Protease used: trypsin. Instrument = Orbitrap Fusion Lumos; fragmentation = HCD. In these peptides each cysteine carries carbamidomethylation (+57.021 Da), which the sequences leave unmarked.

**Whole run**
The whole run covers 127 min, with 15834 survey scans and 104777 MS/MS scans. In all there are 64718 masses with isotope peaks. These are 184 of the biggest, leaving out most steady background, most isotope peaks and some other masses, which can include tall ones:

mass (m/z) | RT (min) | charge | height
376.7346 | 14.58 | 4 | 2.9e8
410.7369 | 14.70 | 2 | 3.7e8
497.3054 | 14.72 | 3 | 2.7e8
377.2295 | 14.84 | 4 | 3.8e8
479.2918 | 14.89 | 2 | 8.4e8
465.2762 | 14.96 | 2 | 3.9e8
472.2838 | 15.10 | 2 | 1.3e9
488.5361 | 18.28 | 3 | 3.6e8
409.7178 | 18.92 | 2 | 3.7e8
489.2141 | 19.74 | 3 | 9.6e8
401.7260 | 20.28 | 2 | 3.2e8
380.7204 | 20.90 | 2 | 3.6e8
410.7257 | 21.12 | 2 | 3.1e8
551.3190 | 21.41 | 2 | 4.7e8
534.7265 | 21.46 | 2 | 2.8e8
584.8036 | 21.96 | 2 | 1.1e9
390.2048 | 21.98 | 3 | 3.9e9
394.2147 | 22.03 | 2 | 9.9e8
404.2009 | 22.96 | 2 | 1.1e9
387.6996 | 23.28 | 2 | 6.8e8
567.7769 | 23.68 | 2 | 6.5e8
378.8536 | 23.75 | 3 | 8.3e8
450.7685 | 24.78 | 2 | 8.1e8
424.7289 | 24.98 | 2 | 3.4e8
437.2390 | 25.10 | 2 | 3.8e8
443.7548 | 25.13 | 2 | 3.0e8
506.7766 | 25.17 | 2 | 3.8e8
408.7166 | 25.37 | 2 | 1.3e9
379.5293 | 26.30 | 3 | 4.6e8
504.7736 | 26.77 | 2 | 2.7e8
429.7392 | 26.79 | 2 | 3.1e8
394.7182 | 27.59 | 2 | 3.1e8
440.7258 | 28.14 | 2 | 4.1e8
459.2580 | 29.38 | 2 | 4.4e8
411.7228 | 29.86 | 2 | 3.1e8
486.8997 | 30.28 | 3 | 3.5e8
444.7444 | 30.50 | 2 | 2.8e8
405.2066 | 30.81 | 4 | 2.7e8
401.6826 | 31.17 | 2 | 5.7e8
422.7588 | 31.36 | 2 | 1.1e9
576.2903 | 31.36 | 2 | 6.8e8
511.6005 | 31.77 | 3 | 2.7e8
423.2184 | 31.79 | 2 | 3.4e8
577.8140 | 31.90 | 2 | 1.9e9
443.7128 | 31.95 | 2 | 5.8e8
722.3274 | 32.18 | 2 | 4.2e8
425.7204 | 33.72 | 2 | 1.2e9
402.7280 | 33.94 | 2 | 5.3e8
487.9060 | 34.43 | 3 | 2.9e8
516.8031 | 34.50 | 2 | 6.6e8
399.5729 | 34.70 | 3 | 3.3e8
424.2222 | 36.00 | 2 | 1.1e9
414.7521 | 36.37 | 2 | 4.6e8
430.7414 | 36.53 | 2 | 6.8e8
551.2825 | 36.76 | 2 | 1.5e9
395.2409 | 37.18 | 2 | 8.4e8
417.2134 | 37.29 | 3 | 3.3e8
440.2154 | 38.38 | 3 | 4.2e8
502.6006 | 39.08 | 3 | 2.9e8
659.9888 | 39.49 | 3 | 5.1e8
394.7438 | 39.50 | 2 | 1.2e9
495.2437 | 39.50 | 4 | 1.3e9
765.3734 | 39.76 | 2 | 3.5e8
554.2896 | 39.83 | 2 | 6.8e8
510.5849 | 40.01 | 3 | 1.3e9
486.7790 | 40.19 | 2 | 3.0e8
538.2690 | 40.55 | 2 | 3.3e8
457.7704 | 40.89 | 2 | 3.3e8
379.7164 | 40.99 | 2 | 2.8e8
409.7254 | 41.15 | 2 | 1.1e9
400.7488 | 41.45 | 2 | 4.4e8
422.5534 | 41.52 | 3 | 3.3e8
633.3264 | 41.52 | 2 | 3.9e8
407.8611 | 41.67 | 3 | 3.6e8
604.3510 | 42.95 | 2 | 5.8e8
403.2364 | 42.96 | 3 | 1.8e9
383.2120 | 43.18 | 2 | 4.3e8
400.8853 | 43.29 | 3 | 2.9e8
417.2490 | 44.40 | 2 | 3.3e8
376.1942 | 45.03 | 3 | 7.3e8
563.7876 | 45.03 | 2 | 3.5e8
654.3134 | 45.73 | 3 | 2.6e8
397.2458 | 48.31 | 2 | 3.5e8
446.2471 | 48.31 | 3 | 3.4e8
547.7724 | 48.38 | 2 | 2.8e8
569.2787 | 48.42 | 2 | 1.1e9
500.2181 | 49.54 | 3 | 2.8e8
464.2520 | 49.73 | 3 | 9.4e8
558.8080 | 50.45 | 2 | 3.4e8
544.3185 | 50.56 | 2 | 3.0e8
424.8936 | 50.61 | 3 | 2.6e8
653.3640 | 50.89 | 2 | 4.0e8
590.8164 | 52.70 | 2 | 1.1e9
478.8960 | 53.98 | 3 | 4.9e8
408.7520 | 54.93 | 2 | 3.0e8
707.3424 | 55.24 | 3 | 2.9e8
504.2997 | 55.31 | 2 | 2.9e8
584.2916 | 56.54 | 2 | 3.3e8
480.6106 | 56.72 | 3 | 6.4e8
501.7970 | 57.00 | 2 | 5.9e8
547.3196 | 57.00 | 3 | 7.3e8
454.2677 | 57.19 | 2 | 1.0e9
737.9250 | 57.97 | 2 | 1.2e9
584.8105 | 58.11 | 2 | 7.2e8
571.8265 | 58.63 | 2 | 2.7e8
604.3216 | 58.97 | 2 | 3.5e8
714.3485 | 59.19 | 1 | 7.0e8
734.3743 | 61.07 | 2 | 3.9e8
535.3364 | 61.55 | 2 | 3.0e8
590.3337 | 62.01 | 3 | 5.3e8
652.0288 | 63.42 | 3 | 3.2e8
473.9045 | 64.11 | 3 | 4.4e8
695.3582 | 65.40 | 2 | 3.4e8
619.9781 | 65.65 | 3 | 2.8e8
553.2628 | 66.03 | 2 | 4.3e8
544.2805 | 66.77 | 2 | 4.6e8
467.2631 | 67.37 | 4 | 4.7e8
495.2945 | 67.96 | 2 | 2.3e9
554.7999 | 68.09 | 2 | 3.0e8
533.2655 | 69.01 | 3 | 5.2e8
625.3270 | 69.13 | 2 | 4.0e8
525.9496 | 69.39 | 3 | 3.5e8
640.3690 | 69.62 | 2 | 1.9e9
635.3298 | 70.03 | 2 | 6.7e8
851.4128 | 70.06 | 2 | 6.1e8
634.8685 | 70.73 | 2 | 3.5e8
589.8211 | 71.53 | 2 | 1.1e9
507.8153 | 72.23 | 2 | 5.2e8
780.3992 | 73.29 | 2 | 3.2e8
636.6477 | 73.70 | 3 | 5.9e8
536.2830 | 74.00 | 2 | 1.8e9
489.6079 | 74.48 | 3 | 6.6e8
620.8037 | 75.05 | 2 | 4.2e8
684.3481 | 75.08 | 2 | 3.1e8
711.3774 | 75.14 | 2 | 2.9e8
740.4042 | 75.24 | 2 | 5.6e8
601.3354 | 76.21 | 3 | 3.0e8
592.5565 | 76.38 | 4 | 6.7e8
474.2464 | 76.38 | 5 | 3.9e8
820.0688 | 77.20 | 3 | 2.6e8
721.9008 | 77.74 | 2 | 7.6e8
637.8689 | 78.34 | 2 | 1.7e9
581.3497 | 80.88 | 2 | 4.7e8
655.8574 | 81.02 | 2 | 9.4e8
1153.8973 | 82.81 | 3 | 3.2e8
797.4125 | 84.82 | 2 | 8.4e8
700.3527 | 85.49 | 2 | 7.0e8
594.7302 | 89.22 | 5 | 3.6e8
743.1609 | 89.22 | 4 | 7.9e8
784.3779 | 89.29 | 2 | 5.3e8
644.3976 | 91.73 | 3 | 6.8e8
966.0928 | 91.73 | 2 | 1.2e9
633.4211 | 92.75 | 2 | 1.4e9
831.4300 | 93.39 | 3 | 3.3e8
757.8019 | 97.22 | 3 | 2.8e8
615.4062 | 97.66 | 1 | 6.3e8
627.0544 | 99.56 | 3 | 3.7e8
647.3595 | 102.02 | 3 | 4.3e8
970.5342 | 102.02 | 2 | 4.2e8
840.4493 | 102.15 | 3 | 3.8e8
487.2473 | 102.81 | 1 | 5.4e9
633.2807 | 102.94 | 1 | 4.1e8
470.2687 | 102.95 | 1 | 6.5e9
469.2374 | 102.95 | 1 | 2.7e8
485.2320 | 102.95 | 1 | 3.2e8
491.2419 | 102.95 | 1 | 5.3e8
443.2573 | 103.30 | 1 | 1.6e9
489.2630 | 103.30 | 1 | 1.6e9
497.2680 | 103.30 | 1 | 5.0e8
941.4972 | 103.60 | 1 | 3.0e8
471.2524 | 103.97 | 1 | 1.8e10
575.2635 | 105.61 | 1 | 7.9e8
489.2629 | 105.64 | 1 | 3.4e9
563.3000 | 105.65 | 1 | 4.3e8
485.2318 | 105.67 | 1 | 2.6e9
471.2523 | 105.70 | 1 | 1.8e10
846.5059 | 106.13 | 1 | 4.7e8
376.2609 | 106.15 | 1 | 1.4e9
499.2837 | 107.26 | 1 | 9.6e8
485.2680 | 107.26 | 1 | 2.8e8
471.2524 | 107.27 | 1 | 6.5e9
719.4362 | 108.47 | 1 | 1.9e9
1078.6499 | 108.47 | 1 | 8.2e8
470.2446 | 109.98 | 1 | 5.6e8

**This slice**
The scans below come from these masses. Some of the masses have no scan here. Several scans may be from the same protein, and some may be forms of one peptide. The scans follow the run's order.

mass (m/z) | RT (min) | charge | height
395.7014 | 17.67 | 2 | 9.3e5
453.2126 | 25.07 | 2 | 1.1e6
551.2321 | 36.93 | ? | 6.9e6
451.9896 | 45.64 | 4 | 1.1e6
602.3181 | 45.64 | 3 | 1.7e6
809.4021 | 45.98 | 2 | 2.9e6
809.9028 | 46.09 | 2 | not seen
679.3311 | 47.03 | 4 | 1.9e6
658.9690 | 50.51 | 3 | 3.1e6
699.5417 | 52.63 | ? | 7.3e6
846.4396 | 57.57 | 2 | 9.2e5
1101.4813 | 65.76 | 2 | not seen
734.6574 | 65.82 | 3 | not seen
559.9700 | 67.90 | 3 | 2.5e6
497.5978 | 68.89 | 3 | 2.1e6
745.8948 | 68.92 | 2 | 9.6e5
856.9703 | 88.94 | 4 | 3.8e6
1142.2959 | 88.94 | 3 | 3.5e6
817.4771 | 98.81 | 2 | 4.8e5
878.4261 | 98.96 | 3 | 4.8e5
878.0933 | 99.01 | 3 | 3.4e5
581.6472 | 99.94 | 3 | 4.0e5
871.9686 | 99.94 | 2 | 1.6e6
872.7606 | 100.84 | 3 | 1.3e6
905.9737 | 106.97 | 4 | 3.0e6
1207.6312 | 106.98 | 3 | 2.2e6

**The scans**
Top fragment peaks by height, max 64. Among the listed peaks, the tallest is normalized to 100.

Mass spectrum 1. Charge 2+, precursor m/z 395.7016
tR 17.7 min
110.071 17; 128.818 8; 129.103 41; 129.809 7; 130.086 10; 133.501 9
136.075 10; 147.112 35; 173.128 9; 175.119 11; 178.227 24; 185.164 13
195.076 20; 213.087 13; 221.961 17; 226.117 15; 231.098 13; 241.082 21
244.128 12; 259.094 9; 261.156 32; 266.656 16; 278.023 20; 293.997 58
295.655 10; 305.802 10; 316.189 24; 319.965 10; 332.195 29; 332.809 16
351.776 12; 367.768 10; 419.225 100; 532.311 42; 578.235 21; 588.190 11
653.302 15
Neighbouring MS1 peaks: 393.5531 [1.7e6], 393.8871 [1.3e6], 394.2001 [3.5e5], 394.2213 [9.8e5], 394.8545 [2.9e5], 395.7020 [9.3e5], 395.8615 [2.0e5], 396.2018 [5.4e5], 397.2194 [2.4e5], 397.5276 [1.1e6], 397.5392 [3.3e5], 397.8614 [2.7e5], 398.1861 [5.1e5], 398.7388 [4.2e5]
Fragment matches:
147.112: y1 +K
261.156: y2 +N
332.195: y3 +A
419.225: y4 +S
532.311: y5 +L
266.656: y5++
259.094: b2 +EE
129.103: y1-H2O
130.086: y1-NH3
244.128: y2-NH3
241.082: b2-H2O
231.098: a2
Assignment: EELSANK - high

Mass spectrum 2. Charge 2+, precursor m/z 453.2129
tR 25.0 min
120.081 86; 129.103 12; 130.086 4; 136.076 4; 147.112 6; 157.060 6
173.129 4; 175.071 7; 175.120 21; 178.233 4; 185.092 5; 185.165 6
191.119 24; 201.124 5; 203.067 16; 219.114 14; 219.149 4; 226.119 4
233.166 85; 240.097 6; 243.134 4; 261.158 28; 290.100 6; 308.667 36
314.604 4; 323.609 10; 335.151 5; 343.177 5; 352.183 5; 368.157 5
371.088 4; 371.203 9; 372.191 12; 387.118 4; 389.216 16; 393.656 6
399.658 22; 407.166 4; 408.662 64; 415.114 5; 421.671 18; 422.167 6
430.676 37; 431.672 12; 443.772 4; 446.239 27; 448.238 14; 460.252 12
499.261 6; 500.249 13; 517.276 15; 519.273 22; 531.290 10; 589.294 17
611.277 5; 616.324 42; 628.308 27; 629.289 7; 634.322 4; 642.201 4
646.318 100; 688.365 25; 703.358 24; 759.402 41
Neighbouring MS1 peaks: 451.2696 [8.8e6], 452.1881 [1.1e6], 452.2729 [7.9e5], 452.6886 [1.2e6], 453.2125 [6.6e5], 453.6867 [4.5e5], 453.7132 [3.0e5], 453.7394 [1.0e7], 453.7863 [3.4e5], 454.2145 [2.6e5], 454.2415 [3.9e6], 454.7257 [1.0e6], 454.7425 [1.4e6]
Fragment matches:
175.120: y1 +R
335.151: y2 +C
448.238: y3 +L
519.273: y4 +A
616.324: y5 +P
308.667: y5++
703.358: y6 +S
352.183: y6++
203.067: b2 +SD
290.100: b3 +S
343.177: y6-H2O++
175.071: a2
Assignment: SDSPALCR - high
Probably co-isolated: FLEQQNK, charge 2, m/z 453.74; its peaks: y1 147.112, b2 261.158, y3 389.216, y4 517.276, b5 646.318, y6 759.402

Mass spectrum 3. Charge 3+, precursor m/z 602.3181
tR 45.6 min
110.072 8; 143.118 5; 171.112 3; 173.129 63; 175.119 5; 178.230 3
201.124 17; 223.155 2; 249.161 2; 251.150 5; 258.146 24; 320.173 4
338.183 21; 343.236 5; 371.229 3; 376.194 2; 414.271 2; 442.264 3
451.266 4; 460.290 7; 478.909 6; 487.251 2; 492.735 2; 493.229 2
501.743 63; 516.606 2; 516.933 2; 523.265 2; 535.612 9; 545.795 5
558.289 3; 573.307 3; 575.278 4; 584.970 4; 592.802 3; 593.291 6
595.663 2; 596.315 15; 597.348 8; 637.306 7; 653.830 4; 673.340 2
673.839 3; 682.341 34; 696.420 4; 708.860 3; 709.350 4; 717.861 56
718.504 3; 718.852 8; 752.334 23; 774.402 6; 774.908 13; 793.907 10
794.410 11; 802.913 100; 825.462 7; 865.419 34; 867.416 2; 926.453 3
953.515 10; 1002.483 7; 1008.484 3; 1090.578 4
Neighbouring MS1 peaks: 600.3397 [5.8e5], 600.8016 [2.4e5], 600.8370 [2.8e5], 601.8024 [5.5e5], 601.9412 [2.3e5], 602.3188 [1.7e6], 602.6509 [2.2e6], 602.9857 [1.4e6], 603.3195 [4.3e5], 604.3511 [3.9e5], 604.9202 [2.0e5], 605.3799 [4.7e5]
Fragment matches:
175.119: y1 +R
460.290: y4 +TAL
597.348: y5 +H
696.420: y6 +V
825.462: y7 +E
953.515: y8 +Q
1090.578: y9 +H
545.795: y9++
596.315: y10++ +T
653.830: y11++ +D
682.341: y12++ +G
717.861: y13++ +A
774.402: y14++ +L
516.606: y14+++
802.913: y15++ +G
535.612: y15+++
573.307: y16+++ +L
201.124: b2 +SL
258.146: b3 +G
371.229: b4 +L
442.264: b5 +A
708.860: y13-H2O++
709.350: y13-NH3++
793.907: y15-H2O++
173.129: a2
343.236: a4
414.271: a5
143.118: int(LG-CO)
171.112: int(LG)
320.173: int(VHT-H2O)
338.183: int(VHT)
110.072: immonium H
794.410: y15-H2O++ iso1
Assignment: SLGLAGDTHQEVHTALR - high

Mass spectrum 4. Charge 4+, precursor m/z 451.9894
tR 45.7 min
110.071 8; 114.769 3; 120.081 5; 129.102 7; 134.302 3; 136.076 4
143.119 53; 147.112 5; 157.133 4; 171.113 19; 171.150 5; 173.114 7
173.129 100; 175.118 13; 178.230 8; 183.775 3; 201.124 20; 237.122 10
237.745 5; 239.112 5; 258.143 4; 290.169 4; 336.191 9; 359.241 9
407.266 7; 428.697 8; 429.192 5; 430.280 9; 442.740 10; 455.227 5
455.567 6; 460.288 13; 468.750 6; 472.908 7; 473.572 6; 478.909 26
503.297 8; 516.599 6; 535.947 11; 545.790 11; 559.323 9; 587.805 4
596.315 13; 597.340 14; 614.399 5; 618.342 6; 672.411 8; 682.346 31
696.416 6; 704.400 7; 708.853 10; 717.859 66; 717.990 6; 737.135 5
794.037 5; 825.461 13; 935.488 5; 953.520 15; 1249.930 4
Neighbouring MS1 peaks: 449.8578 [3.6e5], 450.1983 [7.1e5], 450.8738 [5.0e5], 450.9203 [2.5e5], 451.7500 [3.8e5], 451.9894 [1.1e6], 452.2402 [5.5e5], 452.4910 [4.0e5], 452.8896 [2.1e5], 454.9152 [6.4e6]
The same neutral mass as scan 3, in a different charge state and at about the same time. Shared peaks include scan 3's y6, y7, y8, y9++, y10++, y12++, y13++ and y14+++.
Fragment matches:
175.118: y1 +R
359.241: y3 +AL
460.288: y4 +T
597.340: y5 +H
696.416: y6 +V
825.461: y7 +E
953.520: y8 +Q
545.790: y9++ +H
596.315: y10++ +T
682.346: y12++ +GD
455.227: y12+++
717.859: y13++ +A
478.909: y13+++
516.599: y14+++ +L
201.124: b2 +SL
258.143: b3 +G
290.169: y5-H2O++
468.750: y8-NH3++
587.805: y10-NH3++
708.853: y13-H2O++
173.129: a2
143.119: int(LG-CO)
171.113: int(LG)
239.112: int(TH)
110.071: immonium H
Assignment: SLGLAGDTHQEVHTALR - high

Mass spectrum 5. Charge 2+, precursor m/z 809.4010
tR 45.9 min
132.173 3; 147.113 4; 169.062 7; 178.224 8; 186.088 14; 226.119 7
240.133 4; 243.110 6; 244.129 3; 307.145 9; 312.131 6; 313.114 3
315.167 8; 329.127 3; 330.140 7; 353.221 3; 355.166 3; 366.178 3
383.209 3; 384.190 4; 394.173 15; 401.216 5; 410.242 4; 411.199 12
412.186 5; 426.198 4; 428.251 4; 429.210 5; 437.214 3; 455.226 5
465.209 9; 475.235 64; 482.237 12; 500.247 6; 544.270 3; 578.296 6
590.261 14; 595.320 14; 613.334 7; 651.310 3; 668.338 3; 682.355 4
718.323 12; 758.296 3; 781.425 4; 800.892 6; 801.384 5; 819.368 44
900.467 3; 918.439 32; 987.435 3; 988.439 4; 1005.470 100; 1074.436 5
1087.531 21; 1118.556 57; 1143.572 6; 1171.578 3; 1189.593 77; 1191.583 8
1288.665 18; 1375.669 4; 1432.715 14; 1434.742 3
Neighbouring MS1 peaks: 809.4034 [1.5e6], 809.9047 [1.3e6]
Fragment matches:
147.113: y1 +K
307.145: y2 +C
475.235: y4 +PA
590.261: y5 +D
718.323: y6 +Q
819.368: y7 +T
918.439: y8 +V
1005.470: y9 +S
1118.556: y10 +L
1189.593: y11 +A
1288.665: y12 +V
1432.715: y14 +GS
186.088: b2 +GQ
243.110: b3 +G
330.140: b4 +S
429.210: b5 +V
500.247: b6 +A
613.334: b7 +L
1143.572: b12
988.439: y9-NH3
1171.578: y11-H2O
169.062: b2-NH3
312.131: b4-H2O
313.114: b4-NH3
411.199: b5-H2O
412.186: b5-NH3
482.237: b6-H2O
595.320: b7-H2O
682.355: b8-H2O
781.425: b9-H2O
401.216: a5
800.892: precursor-NH3++
226.119: int(GSV-H2O)
244.129: int(GSV)
315.167: int(GSVA)
329.127: int(PAC)
Assignment: GQGSVALSVTQDPACK - high

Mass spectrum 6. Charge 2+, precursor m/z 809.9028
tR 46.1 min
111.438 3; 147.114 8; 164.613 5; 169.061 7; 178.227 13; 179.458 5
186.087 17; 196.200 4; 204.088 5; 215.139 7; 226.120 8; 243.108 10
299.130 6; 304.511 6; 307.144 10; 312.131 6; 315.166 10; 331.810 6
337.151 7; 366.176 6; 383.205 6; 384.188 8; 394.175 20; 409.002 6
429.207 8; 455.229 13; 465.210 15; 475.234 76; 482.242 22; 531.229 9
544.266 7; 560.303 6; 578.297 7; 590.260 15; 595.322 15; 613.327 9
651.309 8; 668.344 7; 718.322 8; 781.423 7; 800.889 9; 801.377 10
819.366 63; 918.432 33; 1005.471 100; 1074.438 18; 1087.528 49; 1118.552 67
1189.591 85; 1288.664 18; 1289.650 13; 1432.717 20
Fragment matches:
147.114: y1 +K
307.144: y2 +C
475.234: y4 +PA
590.260: y5 +D
718.322: y6 +Q
819.366: y7 +T
918.432: y8 +V
1005.471: y9 +S
1118.552: y10 +L
1189.591: y11 +A
1288.664: y12 +V
1432.717: y14 +GS
186.087: b2 +GQ
243.108: b3 +G
429.207: b5 +SV
613.327: b7 +AL
169.061: b2-NH3
312.131: b4-H2O
482.242: b6-H2O
595.322: b7-H2O
781.423: b9-H2O
800.889: precursor-NH3++
315.166: int(GSVA)
Assignment: GQGSVALSVTQDPACK selected as M+1 - high

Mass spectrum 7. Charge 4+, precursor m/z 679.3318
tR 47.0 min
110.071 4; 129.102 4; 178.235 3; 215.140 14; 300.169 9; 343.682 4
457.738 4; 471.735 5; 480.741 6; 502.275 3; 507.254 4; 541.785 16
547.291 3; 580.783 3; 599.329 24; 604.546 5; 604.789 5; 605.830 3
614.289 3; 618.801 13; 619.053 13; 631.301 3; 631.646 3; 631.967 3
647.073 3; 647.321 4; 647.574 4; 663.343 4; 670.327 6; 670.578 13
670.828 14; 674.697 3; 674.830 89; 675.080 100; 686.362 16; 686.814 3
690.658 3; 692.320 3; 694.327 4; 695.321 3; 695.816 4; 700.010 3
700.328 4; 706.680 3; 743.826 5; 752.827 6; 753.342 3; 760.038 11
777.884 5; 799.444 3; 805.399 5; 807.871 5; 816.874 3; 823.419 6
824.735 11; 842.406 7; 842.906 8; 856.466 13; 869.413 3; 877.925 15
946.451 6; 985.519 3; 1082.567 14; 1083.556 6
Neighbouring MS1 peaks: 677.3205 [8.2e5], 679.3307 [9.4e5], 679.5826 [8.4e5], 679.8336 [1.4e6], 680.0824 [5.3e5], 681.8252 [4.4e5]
Fragment matches:
502.275: y4
599.329: y5 +P
300.169: y5++
686.362: y6 +S
343.682: y6++
799.444: y7 +L
856.466: y8 +G
985.519: y9 +E
1082.567: y10 +P
541.785: y10++
605.830: y11++ +K
663.343: y12++ +D
777.884: y14++ +ND
842.406: y15++ +E
877.925: y16++ +A
946.451: y17++ +H
631.301: y17+++
760.038: y20+++ +CII
604.546: y21++++ +H
824.735: y22+++ +G
618.801: y22++++
647.073: y23++++ +L
823.419: b7
480.741: b8++ +H
580.783: b10++ +AE
695.321: b12++ +ND
752.827: b13++ +D
816.874: b14++ +K
869.413: y16-NH3++
692.320: b6-H2O
805.399: b7-H2O
471.735: b8-H2O++
507.254: b9-H2O++
686.814: b12-NH3++
743.826: b13-H2O++
807.871: b14-H2O++
215.140: a2
674.830: precursor-H2O++++
675.080: precursor-NH3++++
110.071: immonium H
619.053: y22++++ iso1
647.321: y23++++ iso1
647.574: y23++++ iso2
842.906: y15++ iso1
Assignment: ELGHCIIHAENDDKPEGLSPNVNR - high

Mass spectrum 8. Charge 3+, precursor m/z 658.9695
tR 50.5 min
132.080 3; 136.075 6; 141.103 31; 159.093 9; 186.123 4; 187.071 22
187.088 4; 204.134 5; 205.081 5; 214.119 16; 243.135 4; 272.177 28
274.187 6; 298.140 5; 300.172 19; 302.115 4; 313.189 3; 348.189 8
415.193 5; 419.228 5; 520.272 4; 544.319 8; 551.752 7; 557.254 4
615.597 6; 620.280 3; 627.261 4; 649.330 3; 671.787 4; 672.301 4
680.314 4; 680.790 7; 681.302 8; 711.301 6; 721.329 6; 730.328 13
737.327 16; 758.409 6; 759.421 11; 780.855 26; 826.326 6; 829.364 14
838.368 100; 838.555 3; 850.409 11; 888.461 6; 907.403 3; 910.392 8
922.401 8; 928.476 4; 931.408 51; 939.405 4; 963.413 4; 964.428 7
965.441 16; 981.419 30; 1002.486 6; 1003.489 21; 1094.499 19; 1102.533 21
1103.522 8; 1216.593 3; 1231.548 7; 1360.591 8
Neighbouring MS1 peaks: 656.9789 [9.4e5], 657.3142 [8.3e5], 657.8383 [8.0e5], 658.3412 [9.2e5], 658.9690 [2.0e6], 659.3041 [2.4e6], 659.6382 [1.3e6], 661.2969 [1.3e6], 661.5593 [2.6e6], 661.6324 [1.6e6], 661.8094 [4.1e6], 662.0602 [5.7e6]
Fragment matches:
204.134: y2 +GK
348.189: y4 +GS
419.228: y5 +A
520.272: y6 +T
680.314: y7 +C
737.327: y8 +G
850.409: y9 +I
965.441: y10 +D
551.752: y11++ +H
1231.548: y12 +E
1360.591: y13 +E
680.790: y13++
730.328: y14++ +V
780.855: y15++ +T
838.368: y16++ +D
931.408: y17++ +W
300.172: b2 +IW
415.193: b3 +D
186.123: y2-H2O
671.787: y13-H2O++
721.329: y14-H2O++
829.364: y16-H2O++
922.401: y17-H2O++
272.177: a2
302.115: int(WD)
159.093: immonium W
Assignment: IWDTVEEHDIGCTAGSGK - high

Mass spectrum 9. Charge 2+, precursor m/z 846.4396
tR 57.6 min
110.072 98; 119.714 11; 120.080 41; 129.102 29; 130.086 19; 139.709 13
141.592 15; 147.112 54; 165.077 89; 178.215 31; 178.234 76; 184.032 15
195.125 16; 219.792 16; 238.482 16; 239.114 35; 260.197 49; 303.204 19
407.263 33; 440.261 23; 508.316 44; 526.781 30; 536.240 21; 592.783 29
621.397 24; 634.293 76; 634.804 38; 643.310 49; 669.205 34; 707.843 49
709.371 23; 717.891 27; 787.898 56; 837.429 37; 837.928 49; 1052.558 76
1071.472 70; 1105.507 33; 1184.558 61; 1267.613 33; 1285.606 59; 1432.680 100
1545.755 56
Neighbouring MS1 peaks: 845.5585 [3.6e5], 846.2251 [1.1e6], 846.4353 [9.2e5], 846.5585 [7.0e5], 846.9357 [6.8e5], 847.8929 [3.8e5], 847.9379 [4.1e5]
Fragment matches:
147.112: y1 +K
260.197: y2 +I
407.263: y3 +F
508.316: y4 +T
621.397: y5 +I
717.891: y13++
1071.472: b11
536.240: b11++
1184.558: b12 +I
592.783: b12++
1285.606: b13 +T
643.310: b13++
1432.680: b14 +F
1545.755: b15 +I
129.102: y1-H2O
130.086: y1-NH3
709.371: y13-NH3++
634.293: b13-H2O++
707.843: b14-H2O++
837.429: precursor-H2O++
837.928: precursor-NH3++
120.080: immonium F
Assignment: AGEAAAERDAEITFIK - fairly high

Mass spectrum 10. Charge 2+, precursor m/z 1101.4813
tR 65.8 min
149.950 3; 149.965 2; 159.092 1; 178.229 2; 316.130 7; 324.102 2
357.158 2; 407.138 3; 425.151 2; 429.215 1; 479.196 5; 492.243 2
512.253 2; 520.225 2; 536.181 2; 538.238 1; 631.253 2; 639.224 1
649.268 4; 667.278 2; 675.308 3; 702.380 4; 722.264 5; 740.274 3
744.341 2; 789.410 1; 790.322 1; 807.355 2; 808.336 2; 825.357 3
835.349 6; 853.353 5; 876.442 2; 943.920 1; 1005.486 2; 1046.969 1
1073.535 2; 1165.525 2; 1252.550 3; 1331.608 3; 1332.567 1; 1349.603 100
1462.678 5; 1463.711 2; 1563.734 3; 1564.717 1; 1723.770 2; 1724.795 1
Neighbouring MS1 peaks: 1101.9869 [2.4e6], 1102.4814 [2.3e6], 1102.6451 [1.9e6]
Fragment matches:
492.243: y4
702.380: y6 +PL
789.410: y7 +S
876.442: y8 +S
1005.486: y9 +E
1165.525: y10 +C
1252.550: y11 +S
1349.603: y12 +P
675.308: y12++
1462.678: y13 +I
1563.734: y14 +T
1723.770: y15 +C
943.920: y16++ +Y
316.130: b2 +WE
479.196: b3 +Y
639.224: b4 +C
740.274: b5 +T
853.353: b6 +I
1331.608: y12-H2O
1332.567: y12-NH3
722.264: b5-H2O
835.349: b6-H2O
825.357: a6
324.102: int(YC)
407.138: int(YCT-H2O)
425.151: int(YCT)
538.238: int(YCTI)
159.092: immonium W
Assignment: WEYCTIPSCESSPLSTER - high

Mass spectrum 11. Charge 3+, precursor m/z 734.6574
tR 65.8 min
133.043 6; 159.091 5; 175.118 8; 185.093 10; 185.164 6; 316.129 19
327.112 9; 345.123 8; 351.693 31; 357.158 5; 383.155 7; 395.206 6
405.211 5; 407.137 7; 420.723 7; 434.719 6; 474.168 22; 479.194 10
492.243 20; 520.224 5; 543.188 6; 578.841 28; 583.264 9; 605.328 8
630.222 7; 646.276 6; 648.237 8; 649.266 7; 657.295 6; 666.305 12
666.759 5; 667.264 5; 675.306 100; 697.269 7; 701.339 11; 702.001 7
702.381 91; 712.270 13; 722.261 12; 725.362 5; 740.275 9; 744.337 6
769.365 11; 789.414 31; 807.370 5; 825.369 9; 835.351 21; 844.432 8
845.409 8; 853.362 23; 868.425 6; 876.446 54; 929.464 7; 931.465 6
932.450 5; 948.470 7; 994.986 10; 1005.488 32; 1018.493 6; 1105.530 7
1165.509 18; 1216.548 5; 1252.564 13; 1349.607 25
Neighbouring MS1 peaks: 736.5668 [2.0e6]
The same neutral mass as scan 10, in a different charge state and at about the same time. Shared peaks include that scan's y6, y7, y8, y9, y10, y11, y12 and y12++.
Fragment matches:
175.118: y1 +R
405.211: y3 +TE
492.243: y4 +S
605.328: y5 +L
702.381: y6 +P
351.693: y6++
789.414: y7 +S
395.206: y7++
876.446: y8 +S
1005.488: y9 +E
1165.509: y10 +C
583.264: y10++
1252.564: y11 +S
1349.607: y12 +P
675.306: y12++
316.129: b2 +WE
479.194: b3 +Y
740.275: b5 +CT
853.362: b6 +I
666.305: y12-H2O++
722.261: b5-H2O
835.351: b6-H2O
185.093: int(PS)
327.112: int(PSC-H2O)
345.123: int(PSC)
474.168: int(PSCE)
648.237: int(PSCESS)
133.043: immonium C(cam)
159.091: immonium W
Assignment: WEYCTIPSCESSPLSTER - high

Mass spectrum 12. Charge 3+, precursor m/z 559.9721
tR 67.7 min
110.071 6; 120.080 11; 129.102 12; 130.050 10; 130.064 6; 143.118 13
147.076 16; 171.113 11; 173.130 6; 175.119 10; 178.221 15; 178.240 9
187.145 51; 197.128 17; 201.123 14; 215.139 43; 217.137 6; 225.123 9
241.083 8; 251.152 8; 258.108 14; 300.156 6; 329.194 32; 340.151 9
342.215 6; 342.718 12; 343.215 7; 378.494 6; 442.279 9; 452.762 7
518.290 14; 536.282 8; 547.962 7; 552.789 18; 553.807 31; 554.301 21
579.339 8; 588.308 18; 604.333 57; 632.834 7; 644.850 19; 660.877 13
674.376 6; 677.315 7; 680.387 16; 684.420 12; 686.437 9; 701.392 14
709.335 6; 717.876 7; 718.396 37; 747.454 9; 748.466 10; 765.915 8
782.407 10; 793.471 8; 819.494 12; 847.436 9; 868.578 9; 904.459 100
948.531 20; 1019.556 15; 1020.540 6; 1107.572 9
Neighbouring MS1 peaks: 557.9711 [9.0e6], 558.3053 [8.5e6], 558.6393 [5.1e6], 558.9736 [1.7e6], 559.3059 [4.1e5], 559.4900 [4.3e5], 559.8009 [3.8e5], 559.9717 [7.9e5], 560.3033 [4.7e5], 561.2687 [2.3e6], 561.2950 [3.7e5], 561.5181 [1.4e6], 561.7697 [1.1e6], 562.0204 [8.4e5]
Fragment matches:
175.119: y1 +R
329.194: y3 +PG
442.279: y4 +L
579.339: y5 +H
680.387: y6 +T
793.471: y7 +L
518.290: y9++ +NQ
553.807: y10++ +A
604.333: y11++ +T
660.877: y12++ +L
718.396: y13++ +D
225.123: b2-H2O
340.151: b3-H2O
215.139: a2
554.301: precursor-NH3+++
110.071: immonium H
Assignment: ELDLTANQLTHLPGR - high

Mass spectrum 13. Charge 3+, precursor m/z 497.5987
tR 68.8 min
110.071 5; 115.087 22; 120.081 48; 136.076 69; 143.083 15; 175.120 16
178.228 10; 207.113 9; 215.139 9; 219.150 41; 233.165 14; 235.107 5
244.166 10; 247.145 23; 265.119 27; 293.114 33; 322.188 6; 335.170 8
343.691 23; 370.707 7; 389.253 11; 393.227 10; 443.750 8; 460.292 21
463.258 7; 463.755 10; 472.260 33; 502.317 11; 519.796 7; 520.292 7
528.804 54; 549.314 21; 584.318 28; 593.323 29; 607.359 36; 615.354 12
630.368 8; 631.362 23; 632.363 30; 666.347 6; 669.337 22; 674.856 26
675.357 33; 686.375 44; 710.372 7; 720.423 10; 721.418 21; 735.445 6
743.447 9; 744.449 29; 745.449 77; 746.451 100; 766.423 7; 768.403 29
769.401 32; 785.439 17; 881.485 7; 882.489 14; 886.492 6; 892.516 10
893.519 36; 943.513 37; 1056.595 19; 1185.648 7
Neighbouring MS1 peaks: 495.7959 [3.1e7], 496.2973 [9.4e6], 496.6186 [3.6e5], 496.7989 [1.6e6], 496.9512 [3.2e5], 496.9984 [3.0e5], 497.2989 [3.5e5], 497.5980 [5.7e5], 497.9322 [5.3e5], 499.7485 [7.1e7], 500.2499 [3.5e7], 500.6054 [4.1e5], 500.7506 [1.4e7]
Fragment matches:
175.120: y1 +R
322.188: y2 +F
549.314: y4 +NL
686.375: y5 +H
343.691: y5++
785.439: y6 +V
393.227: y6++
886.492: y7 +T
443.750: y7++
943.513: y8 +G
472.260: y8++
1056.595: y9 +L
528.804: y9++
1185.648: y10 +E
593.323: y10++
674.856: y11++ +Y
710.372: y12++ +A
143.083: b2 +AA
463.258: y8-H2O++
519.796: y9-H2O++
520.292: y9-NH3++
584.318: y10-H2O++
666.347: y11-NH3++
115.087: a2
207.113: int(AY-CO)
235.107: int(AY)
265.119: int(YE-CO)
293.114: int(YE)
110.071: immonium H
120.081: immonium F
136.076: immonium Y
675.357: y11++ iso1
Assignment: AAYELGTVHNLFR - high

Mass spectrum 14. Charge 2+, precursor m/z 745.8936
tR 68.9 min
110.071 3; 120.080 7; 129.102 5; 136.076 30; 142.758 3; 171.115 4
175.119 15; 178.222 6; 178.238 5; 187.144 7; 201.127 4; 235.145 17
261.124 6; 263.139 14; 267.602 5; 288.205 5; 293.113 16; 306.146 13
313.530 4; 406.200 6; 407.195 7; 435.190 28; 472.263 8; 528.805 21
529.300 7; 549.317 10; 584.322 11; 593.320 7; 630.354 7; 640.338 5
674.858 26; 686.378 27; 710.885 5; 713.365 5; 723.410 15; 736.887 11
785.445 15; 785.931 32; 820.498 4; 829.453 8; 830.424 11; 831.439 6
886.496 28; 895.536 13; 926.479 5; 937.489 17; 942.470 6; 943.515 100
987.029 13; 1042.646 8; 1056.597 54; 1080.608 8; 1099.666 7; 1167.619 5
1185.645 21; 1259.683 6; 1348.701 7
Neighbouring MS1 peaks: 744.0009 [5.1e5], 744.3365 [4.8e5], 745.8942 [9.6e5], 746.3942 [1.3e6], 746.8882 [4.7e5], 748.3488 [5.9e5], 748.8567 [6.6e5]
The same neutral mass as scan 13, in a different charge state and at about the same time. Recurring here: scan 13's y7, y8, y8++, y9, y9++, y10, y10++ and y11++.
Fragment matches:
175.119: y1 +R
549.317: y4 +NLF
686.378: y5 +H
785.445: y6 +V
886.496: y7 +T
943.515: y8 +G
472.263: y8++
1056.597: y9 +L
528.805: y9++
1185.645: y10 +E
593.320: y10++
1348.701: y11 +Y
674.858: y11++
306.146: b3 +AAY
435.190: b4 +E
942.470: b9
926.479: y8-NH3
1167.619: y10-H2O
584.322: y10-H2O++
407.195: a4
736.887: precursor-H2O++
171.115: int(LG)
293.113: int(YE)
406.200: int(YEL)
110.071: immonium H
120.080: immonium F
136.076: immonium Y
Assignment: AAYELGTVHNLFR - high

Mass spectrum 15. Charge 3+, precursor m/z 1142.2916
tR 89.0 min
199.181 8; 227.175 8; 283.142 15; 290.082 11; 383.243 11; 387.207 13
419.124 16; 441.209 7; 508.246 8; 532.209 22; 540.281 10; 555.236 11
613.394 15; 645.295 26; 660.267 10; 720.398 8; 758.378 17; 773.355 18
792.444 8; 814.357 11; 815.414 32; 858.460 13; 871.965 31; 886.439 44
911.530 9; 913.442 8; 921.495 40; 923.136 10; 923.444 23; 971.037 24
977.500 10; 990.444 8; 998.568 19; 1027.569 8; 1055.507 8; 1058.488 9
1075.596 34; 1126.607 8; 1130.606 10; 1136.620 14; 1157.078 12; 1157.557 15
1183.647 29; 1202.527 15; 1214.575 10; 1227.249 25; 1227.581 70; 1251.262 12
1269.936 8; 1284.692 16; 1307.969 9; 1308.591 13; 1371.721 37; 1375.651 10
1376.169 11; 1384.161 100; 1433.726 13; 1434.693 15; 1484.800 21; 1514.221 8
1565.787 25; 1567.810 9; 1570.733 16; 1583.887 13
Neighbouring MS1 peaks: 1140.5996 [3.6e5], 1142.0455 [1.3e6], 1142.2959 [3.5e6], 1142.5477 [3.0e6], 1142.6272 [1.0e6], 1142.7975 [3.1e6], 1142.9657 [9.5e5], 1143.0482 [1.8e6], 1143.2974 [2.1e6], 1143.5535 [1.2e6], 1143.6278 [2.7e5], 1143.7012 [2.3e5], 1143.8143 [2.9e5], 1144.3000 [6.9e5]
Fragment matches:
383.243: y3 +HVK
911.530: y9
998.568: y10 +S
1126.607: y11 +Q
1183.647: y12 +G
1284.692: y13 +T
1371.721: y14 +S
1484.800: y15 +L
1583.887: y16 +V
792.444: y16++
1075.596: b9
815.414: b14++
871.965: b15++ +L
921.495: b16++ +V
971.037: b17++ +V
1027.569: b18++ +L
283.142: a2
1136.620: precursor-NH3+++
Assignment: YFLGRPIEVPLNDDLVVLSTGQSSGLATVHVK - fairly high

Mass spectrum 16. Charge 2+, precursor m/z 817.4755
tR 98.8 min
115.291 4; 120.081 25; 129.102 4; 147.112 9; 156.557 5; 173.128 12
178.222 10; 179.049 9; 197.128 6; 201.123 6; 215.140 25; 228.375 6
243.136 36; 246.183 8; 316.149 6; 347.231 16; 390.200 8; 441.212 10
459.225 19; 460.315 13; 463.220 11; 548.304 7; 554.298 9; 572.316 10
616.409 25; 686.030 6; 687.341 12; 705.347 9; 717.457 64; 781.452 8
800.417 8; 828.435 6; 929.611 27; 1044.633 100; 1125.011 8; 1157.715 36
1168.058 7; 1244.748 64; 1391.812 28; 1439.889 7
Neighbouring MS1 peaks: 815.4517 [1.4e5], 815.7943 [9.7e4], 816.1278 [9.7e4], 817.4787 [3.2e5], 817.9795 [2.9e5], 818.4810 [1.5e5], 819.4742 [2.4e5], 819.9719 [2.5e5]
Fragment matches:
147.112: y1 +K
246.183: y2 +V
347.231: y3 +T
460.315: y4 +L
616.409: y6 +GV
717.457: y7 +T
929.611: y9 +LV
1044.633: y10 +D
1157.715: y11 +L
1244.748: y12 +S
1391.812: y13 +F
243.136: b2 +EL
390.200: b3 +F
705.347: b6 +SLD
129.102: y1-H2O
459.225: b4-H2O
572.316: b5-H2O
687.341: b6-H2O
800.417: b7-H2O
215.140: a2
173.128: int(SL-CO)
201.123: int(SL)
316.149: int(SLD)
463.220: int(FSLD)
120.081: immonium F
Assignment: ELFSLDLVTGVLTVK - high

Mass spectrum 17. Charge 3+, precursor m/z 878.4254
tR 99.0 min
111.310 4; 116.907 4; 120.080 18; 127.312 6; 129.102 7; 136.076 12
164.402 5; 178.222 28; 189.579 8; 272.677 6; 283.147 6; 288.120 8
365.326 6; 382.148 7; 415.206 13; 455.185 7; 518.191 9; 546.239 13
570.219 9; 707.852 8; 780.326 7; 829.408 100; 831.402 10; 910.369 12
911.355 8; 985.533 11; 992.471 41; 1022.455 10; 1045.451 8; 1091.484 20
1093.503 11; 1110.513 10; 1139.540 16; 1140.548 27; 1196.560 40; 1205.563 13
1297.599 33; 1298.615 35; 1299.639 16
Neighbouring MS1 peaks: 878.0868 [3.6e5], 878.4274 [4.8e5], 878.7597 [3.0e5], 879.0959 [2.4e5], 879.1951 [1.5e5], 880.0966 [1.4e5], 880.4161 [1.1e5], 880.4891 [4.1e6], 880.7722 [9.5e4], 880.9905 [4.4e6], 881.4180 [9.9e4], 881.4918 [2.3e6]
Fragment matches:
829.408: y7
415.206: y7++
992.471: y8 +Y
1139.540: y9 +F
1196.560: y10 +G
1297.599: y11 +T
288.120: b3 +DAT
780.326: b7
1022.455: b9 +EI
129.102: y1-H2O
518.191: b5-H2O
1091.484: b10-H2O
570.219: int(PNQDD)
120.080: immonium F
136.076: immonium Y
1140.548: y9 iso1
Assignment: DATM[Oxidation]TIMEISLLTGFYPNQDDLK selected as M+1 - medium / DATMTIM[Oxidation]EISLLTGFYPNQDDLK selected as M+1 - very low
The site of the modification is ambiguous.

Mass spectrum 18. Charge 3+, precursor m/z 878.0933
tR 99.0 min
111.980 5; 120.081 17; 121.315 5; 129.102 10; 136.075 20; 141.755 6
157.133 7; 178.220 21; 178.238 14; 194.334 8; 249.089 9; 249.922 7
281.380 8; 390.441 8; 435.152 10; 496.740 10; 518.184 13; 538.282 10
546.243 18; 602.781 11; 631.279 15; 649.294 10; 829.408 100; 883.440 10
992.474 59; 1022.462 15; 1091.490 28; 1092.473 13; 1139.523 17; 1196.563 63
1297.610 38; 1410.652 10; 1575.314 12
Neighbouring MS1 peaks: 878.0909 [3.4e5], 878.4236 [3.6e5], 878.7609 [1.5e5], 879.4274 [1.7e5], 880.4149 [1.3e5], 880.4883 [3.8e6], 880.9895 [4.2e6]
Fragment matches:
829.408: y7
992.474: y8 +Y
496.740: y8++
1196.563: y10 +GF
1297.610: y11 +T
435.152: b4
649.294: b6 +TI
1022.462: b9 +MEI
129.102: y1-H2O
631.279: b6-H2O
1091.490: b10-H2O
249.089: int(TM[Oxidation])
120.081: immonium F
136.075: immonium Y
Assignment: DATM[Oxidation]TIMEISLLTGFYPNQDDLK - fairly high

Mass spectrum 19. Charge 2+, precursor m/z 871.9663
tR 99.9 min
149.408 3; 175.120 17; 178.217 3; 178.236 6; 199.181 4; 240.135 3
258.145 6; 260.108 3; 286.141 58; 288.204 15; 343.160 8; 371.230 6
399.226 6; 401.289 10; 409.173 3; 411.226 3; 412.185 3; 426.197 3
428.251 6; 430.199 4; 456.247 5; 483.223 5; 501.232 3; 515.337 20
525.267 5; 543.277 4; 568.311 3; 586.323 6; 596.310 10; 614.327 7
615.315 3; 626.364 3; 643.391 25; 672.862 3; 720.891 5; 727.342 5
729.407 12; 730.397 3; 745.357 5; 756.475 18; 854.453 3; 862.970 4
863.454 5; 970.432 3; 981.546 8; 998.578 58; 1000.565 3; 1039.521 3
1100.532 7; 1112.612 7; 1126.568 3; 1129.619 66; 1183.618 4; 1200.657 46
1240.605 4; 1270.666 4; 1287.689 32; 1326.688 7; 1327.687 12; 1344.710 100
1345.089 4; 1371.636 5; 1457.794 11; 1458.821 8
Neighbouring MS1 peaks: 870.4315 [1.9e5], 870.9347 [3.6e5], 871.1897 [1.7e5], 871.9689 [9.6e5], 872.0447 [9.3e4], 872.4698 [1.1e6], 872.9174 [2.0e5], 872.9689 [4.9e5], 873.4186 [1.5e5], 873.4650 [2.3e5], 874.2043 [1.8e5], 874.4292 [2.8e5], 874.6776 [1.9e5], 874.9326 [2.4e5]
Fragment matches:
175.120: y1 +R
288.204: y2 +L
401.289: y3 +L
515.337: y4 +N
643.391: y5 +Q
756.475: y6 +L
998.578: y8 +QN
1129.619: y9 +M
1200.657: y10 +A
1287.689: y11 +S
1344.710: y12 +G
672.862: y12++
1457.794: y13 +L
729.407: y13++
286.141: b3 +GDI
399.226: b4 +L
456.247: b5 +G
543.277: b6 +S
745.357: b8 +AM
626.364: y5-NH3
981.546: y8-NH3
1270.666: y11-NH3
1326.688: y12-H2O
1327.687: y12-NH3
720.891: y13-NH3++
525.267: b6-H2O
596.310: b7-H2O
727.342: b8-H2O
970.432: b10-NH3
258.145: a3
371.230: a4
428.251: a5
862.970: precursor-H2O++
863.454: precursor-NH3++
260.108: int(MQ)
Assignment: GDILGSAMQNLQNLLR - high

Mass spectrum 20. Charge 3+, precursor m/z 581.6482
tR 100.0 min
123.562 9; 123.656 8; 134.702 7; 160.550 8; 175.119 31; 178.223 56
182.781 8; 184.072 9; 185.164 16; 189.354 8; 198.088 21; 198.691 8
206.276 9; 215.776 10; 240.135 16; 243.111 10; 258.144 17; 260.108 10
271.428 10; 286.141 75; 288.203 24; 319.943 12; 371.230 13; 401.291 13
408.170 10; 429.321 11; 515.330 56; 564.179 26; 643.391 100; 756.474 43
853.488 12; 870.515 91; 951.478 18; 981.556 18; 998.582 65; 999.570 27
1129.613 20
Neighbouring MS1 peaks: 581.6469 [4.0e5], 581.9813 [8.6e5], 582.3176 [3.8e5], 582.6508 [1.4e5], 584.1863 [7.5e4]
The same neutral mass as scan 19, at another charge and at about the same time. Recurring here: scan 19's y1, y2, y3, y4, y5, y6, y8 and y9.
Fragment matches:
175.119: y1 +R
288.203: y2 +L
401.291: y3 +L
515.330: y4 +N
643.391: y5 +Q
756.474: y6 +L
870.515: y7 +N
998.582: y8 +Q
1129.613: y9 +M
286.141: b3 +GDI
853.488: y7-NH3
981.556: y8-NH3
258.144: a3
243.111: int(QN)
260.108: int(MQ)
371.230: int(ILGS)
Assignment: GDILGSAMQNLQNLLR - high

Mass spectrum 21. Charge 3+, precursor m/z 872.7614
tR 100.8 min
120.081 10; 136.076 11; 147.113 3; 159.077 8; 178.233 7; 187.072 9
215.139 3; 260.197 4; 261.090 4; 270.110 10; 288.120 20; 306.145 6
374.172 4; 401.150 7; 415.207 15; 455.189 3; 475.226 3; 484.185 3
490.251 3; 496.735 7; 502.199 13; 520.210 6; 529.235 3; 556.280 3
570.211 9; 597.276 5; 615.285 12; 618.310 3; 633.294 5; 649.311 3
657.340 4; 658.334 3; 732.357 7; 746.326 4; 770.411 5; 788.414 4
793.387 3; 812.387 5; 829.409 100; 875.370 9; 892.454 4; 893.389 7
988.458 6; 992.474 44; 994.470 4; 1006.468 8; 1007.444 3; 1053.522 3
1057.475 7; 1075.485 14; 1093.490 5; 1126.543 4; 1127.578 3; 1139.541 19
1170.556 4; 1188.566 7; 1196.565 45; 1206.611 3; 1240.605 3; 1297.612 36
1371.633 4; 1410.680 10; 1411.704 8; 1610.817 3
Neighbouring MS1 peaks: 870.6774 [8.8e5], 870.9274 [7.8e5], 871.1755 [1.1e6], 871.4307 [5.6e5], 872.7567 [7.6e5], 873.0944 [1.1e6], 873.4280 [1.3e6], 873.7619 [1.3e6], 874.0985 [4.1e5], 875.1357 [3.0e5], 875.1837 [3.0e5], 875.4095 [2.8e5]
Relative to scan 18, this peptide measures about 16.00 Da lighter. Recurring here: that scan's y7, y8, y8++, y10 and y11. Moved by the same mass: that scan's b6 to 633.294, b9 to 1006.468.
Fragment matches:
147.113: y1 +K
260.197: y2 +L
490.251: y4 +DD
618.310: y5 +Q
732.357: y6 +N
829.409: y7 +P
415.207: y7++
992.474: y8 +Y
496.735: y8++
1139.541: y9 +F
1196.565: y10 +G
1297.612: y11 +T
649.311: y11++
1410.680: y12 +L
1610.817: y14 +SL
187.072: b2 +DA
288.120: b3 +T
520.210: b5 +MT
633.294: b6 +I
893.389: b8 +ME
1006.468: b9 +I
1093.490: b10 +S
812.387: y7-NH3
1206.611: y21-H2O++
270.110: b3-H2O
401.150: b4-H2O
502.199: b5-H2O
615.285: b6-H2O
746.326: b7-H2O
875.370: b8-H2O
988.458: b9-H2O
1075.485: b10-H2O
1188.566: b11-H2O
159.077: a2
215.139: int(TI)
261.090: int(ME)
306.145: int(TGF)
455.189: int(PNQD)
475.226: int(TIME)
120.081: immonium F
136.076: immonium Y
Assignment: DATMTIMEISLLTGFYPNQDDLK - high

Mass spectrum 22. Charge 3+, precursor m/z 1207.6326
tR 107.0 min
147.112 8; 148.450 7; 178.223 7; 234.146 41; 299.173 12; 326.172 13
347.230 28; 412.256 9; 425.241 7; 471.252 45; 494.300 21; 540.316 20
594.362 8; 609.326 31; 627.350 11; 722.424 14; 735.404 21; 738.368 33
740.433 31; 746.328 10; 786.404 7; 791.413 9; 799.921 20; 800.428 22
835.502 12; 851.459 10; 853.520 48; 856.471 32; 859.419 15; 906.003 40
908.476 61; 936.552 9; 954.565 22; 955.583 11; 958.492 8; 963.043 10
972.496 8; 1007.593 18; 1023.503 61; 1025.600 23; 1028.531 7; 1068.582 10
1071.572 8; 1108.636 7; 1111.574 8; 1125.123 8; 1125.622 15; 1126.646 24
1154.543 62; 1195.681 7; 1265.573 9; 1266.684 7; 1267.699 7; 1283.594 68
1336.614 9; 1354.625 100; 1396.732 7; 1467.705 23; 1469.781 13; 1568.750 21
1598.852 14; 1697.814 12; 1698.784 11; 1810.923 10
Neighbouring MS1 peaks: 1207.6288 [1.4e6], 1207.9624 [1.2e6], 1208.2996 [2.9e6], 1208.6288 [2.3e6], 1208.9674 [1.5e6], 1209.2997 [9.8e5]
Fragment matches:
147.112: y1 +K
234.146: y2 +S
347.230: y3 +L
494.300: y4 +F
609.326: y5 +D
738.368: y6 +E
851.459: y7 +L
908.476: y8 +G
1023.503: y9 +D
1154.543: y10 +M
1283.594: y11 +E
1354.625: y12 +A
1467.705: y13 +L
1568.750: y14 +T
1697.814: y15 +E
299.173: b3 +LGQ
412.256: b4 +L
540.316: b5 +Q
627.350: b6 +S
740.433: b7 +I
853.520: b8 +I
954.565: b9 +T
1025.600: b10 +A
1126.646: b11 +T
1598.852: b16
1265.573: y11-H2O
1336.614: y12-H2O
722.424: b7-H2O
835.502: b8-H2O
936.552: b9-H2O
1007.593: b10-H2O
1108.636: b11-H2O
1195.681: b12-H2O
1267.699: b13-NH3
Assignment: LGQLQSIITATSANAELVLETLAEMDGLEDFLSK - high

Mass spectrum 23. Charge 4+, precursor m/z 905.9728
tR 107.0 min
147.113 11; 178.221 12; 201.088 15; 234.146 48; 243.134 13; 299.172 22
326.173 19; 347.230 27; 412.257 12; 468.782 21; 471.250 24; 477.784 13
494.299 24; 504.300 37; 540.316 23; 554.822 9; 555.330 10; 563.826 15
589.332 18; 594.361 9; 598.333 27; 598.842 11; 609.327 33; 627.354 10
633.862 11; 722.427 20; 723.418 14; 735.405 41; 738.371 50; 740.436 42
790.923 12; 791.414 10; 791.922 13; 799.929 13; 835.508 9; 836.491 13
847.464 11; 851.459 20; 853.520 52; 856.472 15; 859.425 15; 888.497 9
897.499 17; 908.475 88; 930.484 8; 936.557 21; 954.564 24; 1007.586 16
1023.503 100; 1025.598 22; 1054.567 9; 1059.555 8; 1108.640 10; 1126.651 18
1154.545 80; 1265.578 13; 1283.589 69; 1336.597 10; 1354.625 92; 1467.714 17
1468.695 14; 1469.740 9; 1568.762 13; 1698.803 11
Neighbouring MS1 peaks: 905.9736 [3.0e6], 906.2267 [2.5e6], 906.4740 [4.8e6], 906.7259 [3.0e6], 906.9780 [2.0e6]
The same neutral mass as scan 22, in a different charge state and at about the same time. Recurring here: that scan's y7, y8, y9, y10, y11, y12, y13 and y14.
Fragment matches:
147.113: y1 +K
234.146: y2 +S
347.230: y3 +L
494.299: y4 +F
609.327: y5 +D
738.371: y6 +E
851.459: y7 +L
908.475: y8 +G
1023.503: y9 +D
1154.545: y10 +M
1283.589: y11 +E
1354.625: y12 +A
1467.714: y13 +L
1568.762: y14 +T
299.172: b3 +LGQ
412.257: b4 +L
540.316: b5 +Q
627.354: b6 +S
740.436: b7 +I
853.520: b8 +I
954.564: b9 +T
1025.598: b10 +A
1126.651: b11 +T
1265.578: y11-H2O
722.427: b7-H2O
835.508: b8-H2O
836.491: b8-NH3
936.557: b9-H2O
1007.586: b10-H2O
1108.640: b11-H2O
201.088: int(AE)
243.134: int(EL)
Assignment: LGQLQSIITATSANAELVLETLAEMDGLEDFLSK - high

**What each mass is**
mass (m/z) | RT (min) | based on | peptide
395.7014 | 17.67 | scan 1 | EELSANK
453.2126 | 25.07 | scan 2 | SDSPALCR
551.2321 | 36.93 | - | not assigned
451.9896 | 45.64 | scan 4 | SLGLAGDTHQEVHTALR
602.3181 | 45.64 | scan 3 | SLGLAGDTHQEVHTALR
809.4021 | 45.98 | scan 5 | GQGSVALSVTQDPACK
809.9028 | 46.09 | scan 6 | GQGSVALSVTQDPACK selected as M+1
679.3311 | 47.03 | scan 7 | ELGHCIIHAENDDKPEGLSPNVNR
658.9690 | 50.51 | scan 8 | IWDTVEEHDIGCTAGSGK
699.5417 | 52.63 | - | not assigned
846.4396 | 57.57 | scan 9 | AGEAAAERDAEITFIK
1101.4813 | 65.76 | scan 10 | WEYCTIPSCESSPLSTER
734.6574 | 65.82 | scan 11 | WEYCTIPSCESSPLSTER
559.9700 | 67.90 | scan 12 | ELDLTANQLTHLPGR
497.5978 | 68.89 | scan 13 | AAYELGTVHNLFR
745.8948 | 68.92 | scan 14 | AAYELGTVHNLFR
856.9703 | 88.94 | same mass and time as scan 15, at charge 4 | YFLGRPIEVPLNDDLVVLSTGQSSGLATVHVK
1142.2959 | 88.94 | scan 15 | YFLGRPIEVPLNDDLVVLSTGQSSGLATVHVK
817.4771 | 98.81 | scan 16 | ELFSLDLVTGVLTVK
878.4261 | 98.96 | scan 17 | DATM[Oxidation]TIMEISLLTGFYPNQDDLK selected as M+1 (site uncertain)
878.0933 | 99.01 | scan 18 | DATM[Oxidation]TIMEISLLTGFYPNQDDLK
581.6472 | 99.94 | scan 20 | GDILGSAMQNLQNLLR
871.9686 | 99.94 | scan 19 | GDILGSAMQNLQNLLR
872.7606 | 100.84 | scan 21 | DATMTIMEISLLTGFYPNQDDLK
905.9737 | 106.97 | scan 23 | LGQLQSIITATSANAELVLETLAEMDGLEDFLSK
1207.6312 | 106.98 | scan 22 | LGQLQSIITATSANAELVLETLAEMDGLEDFLSK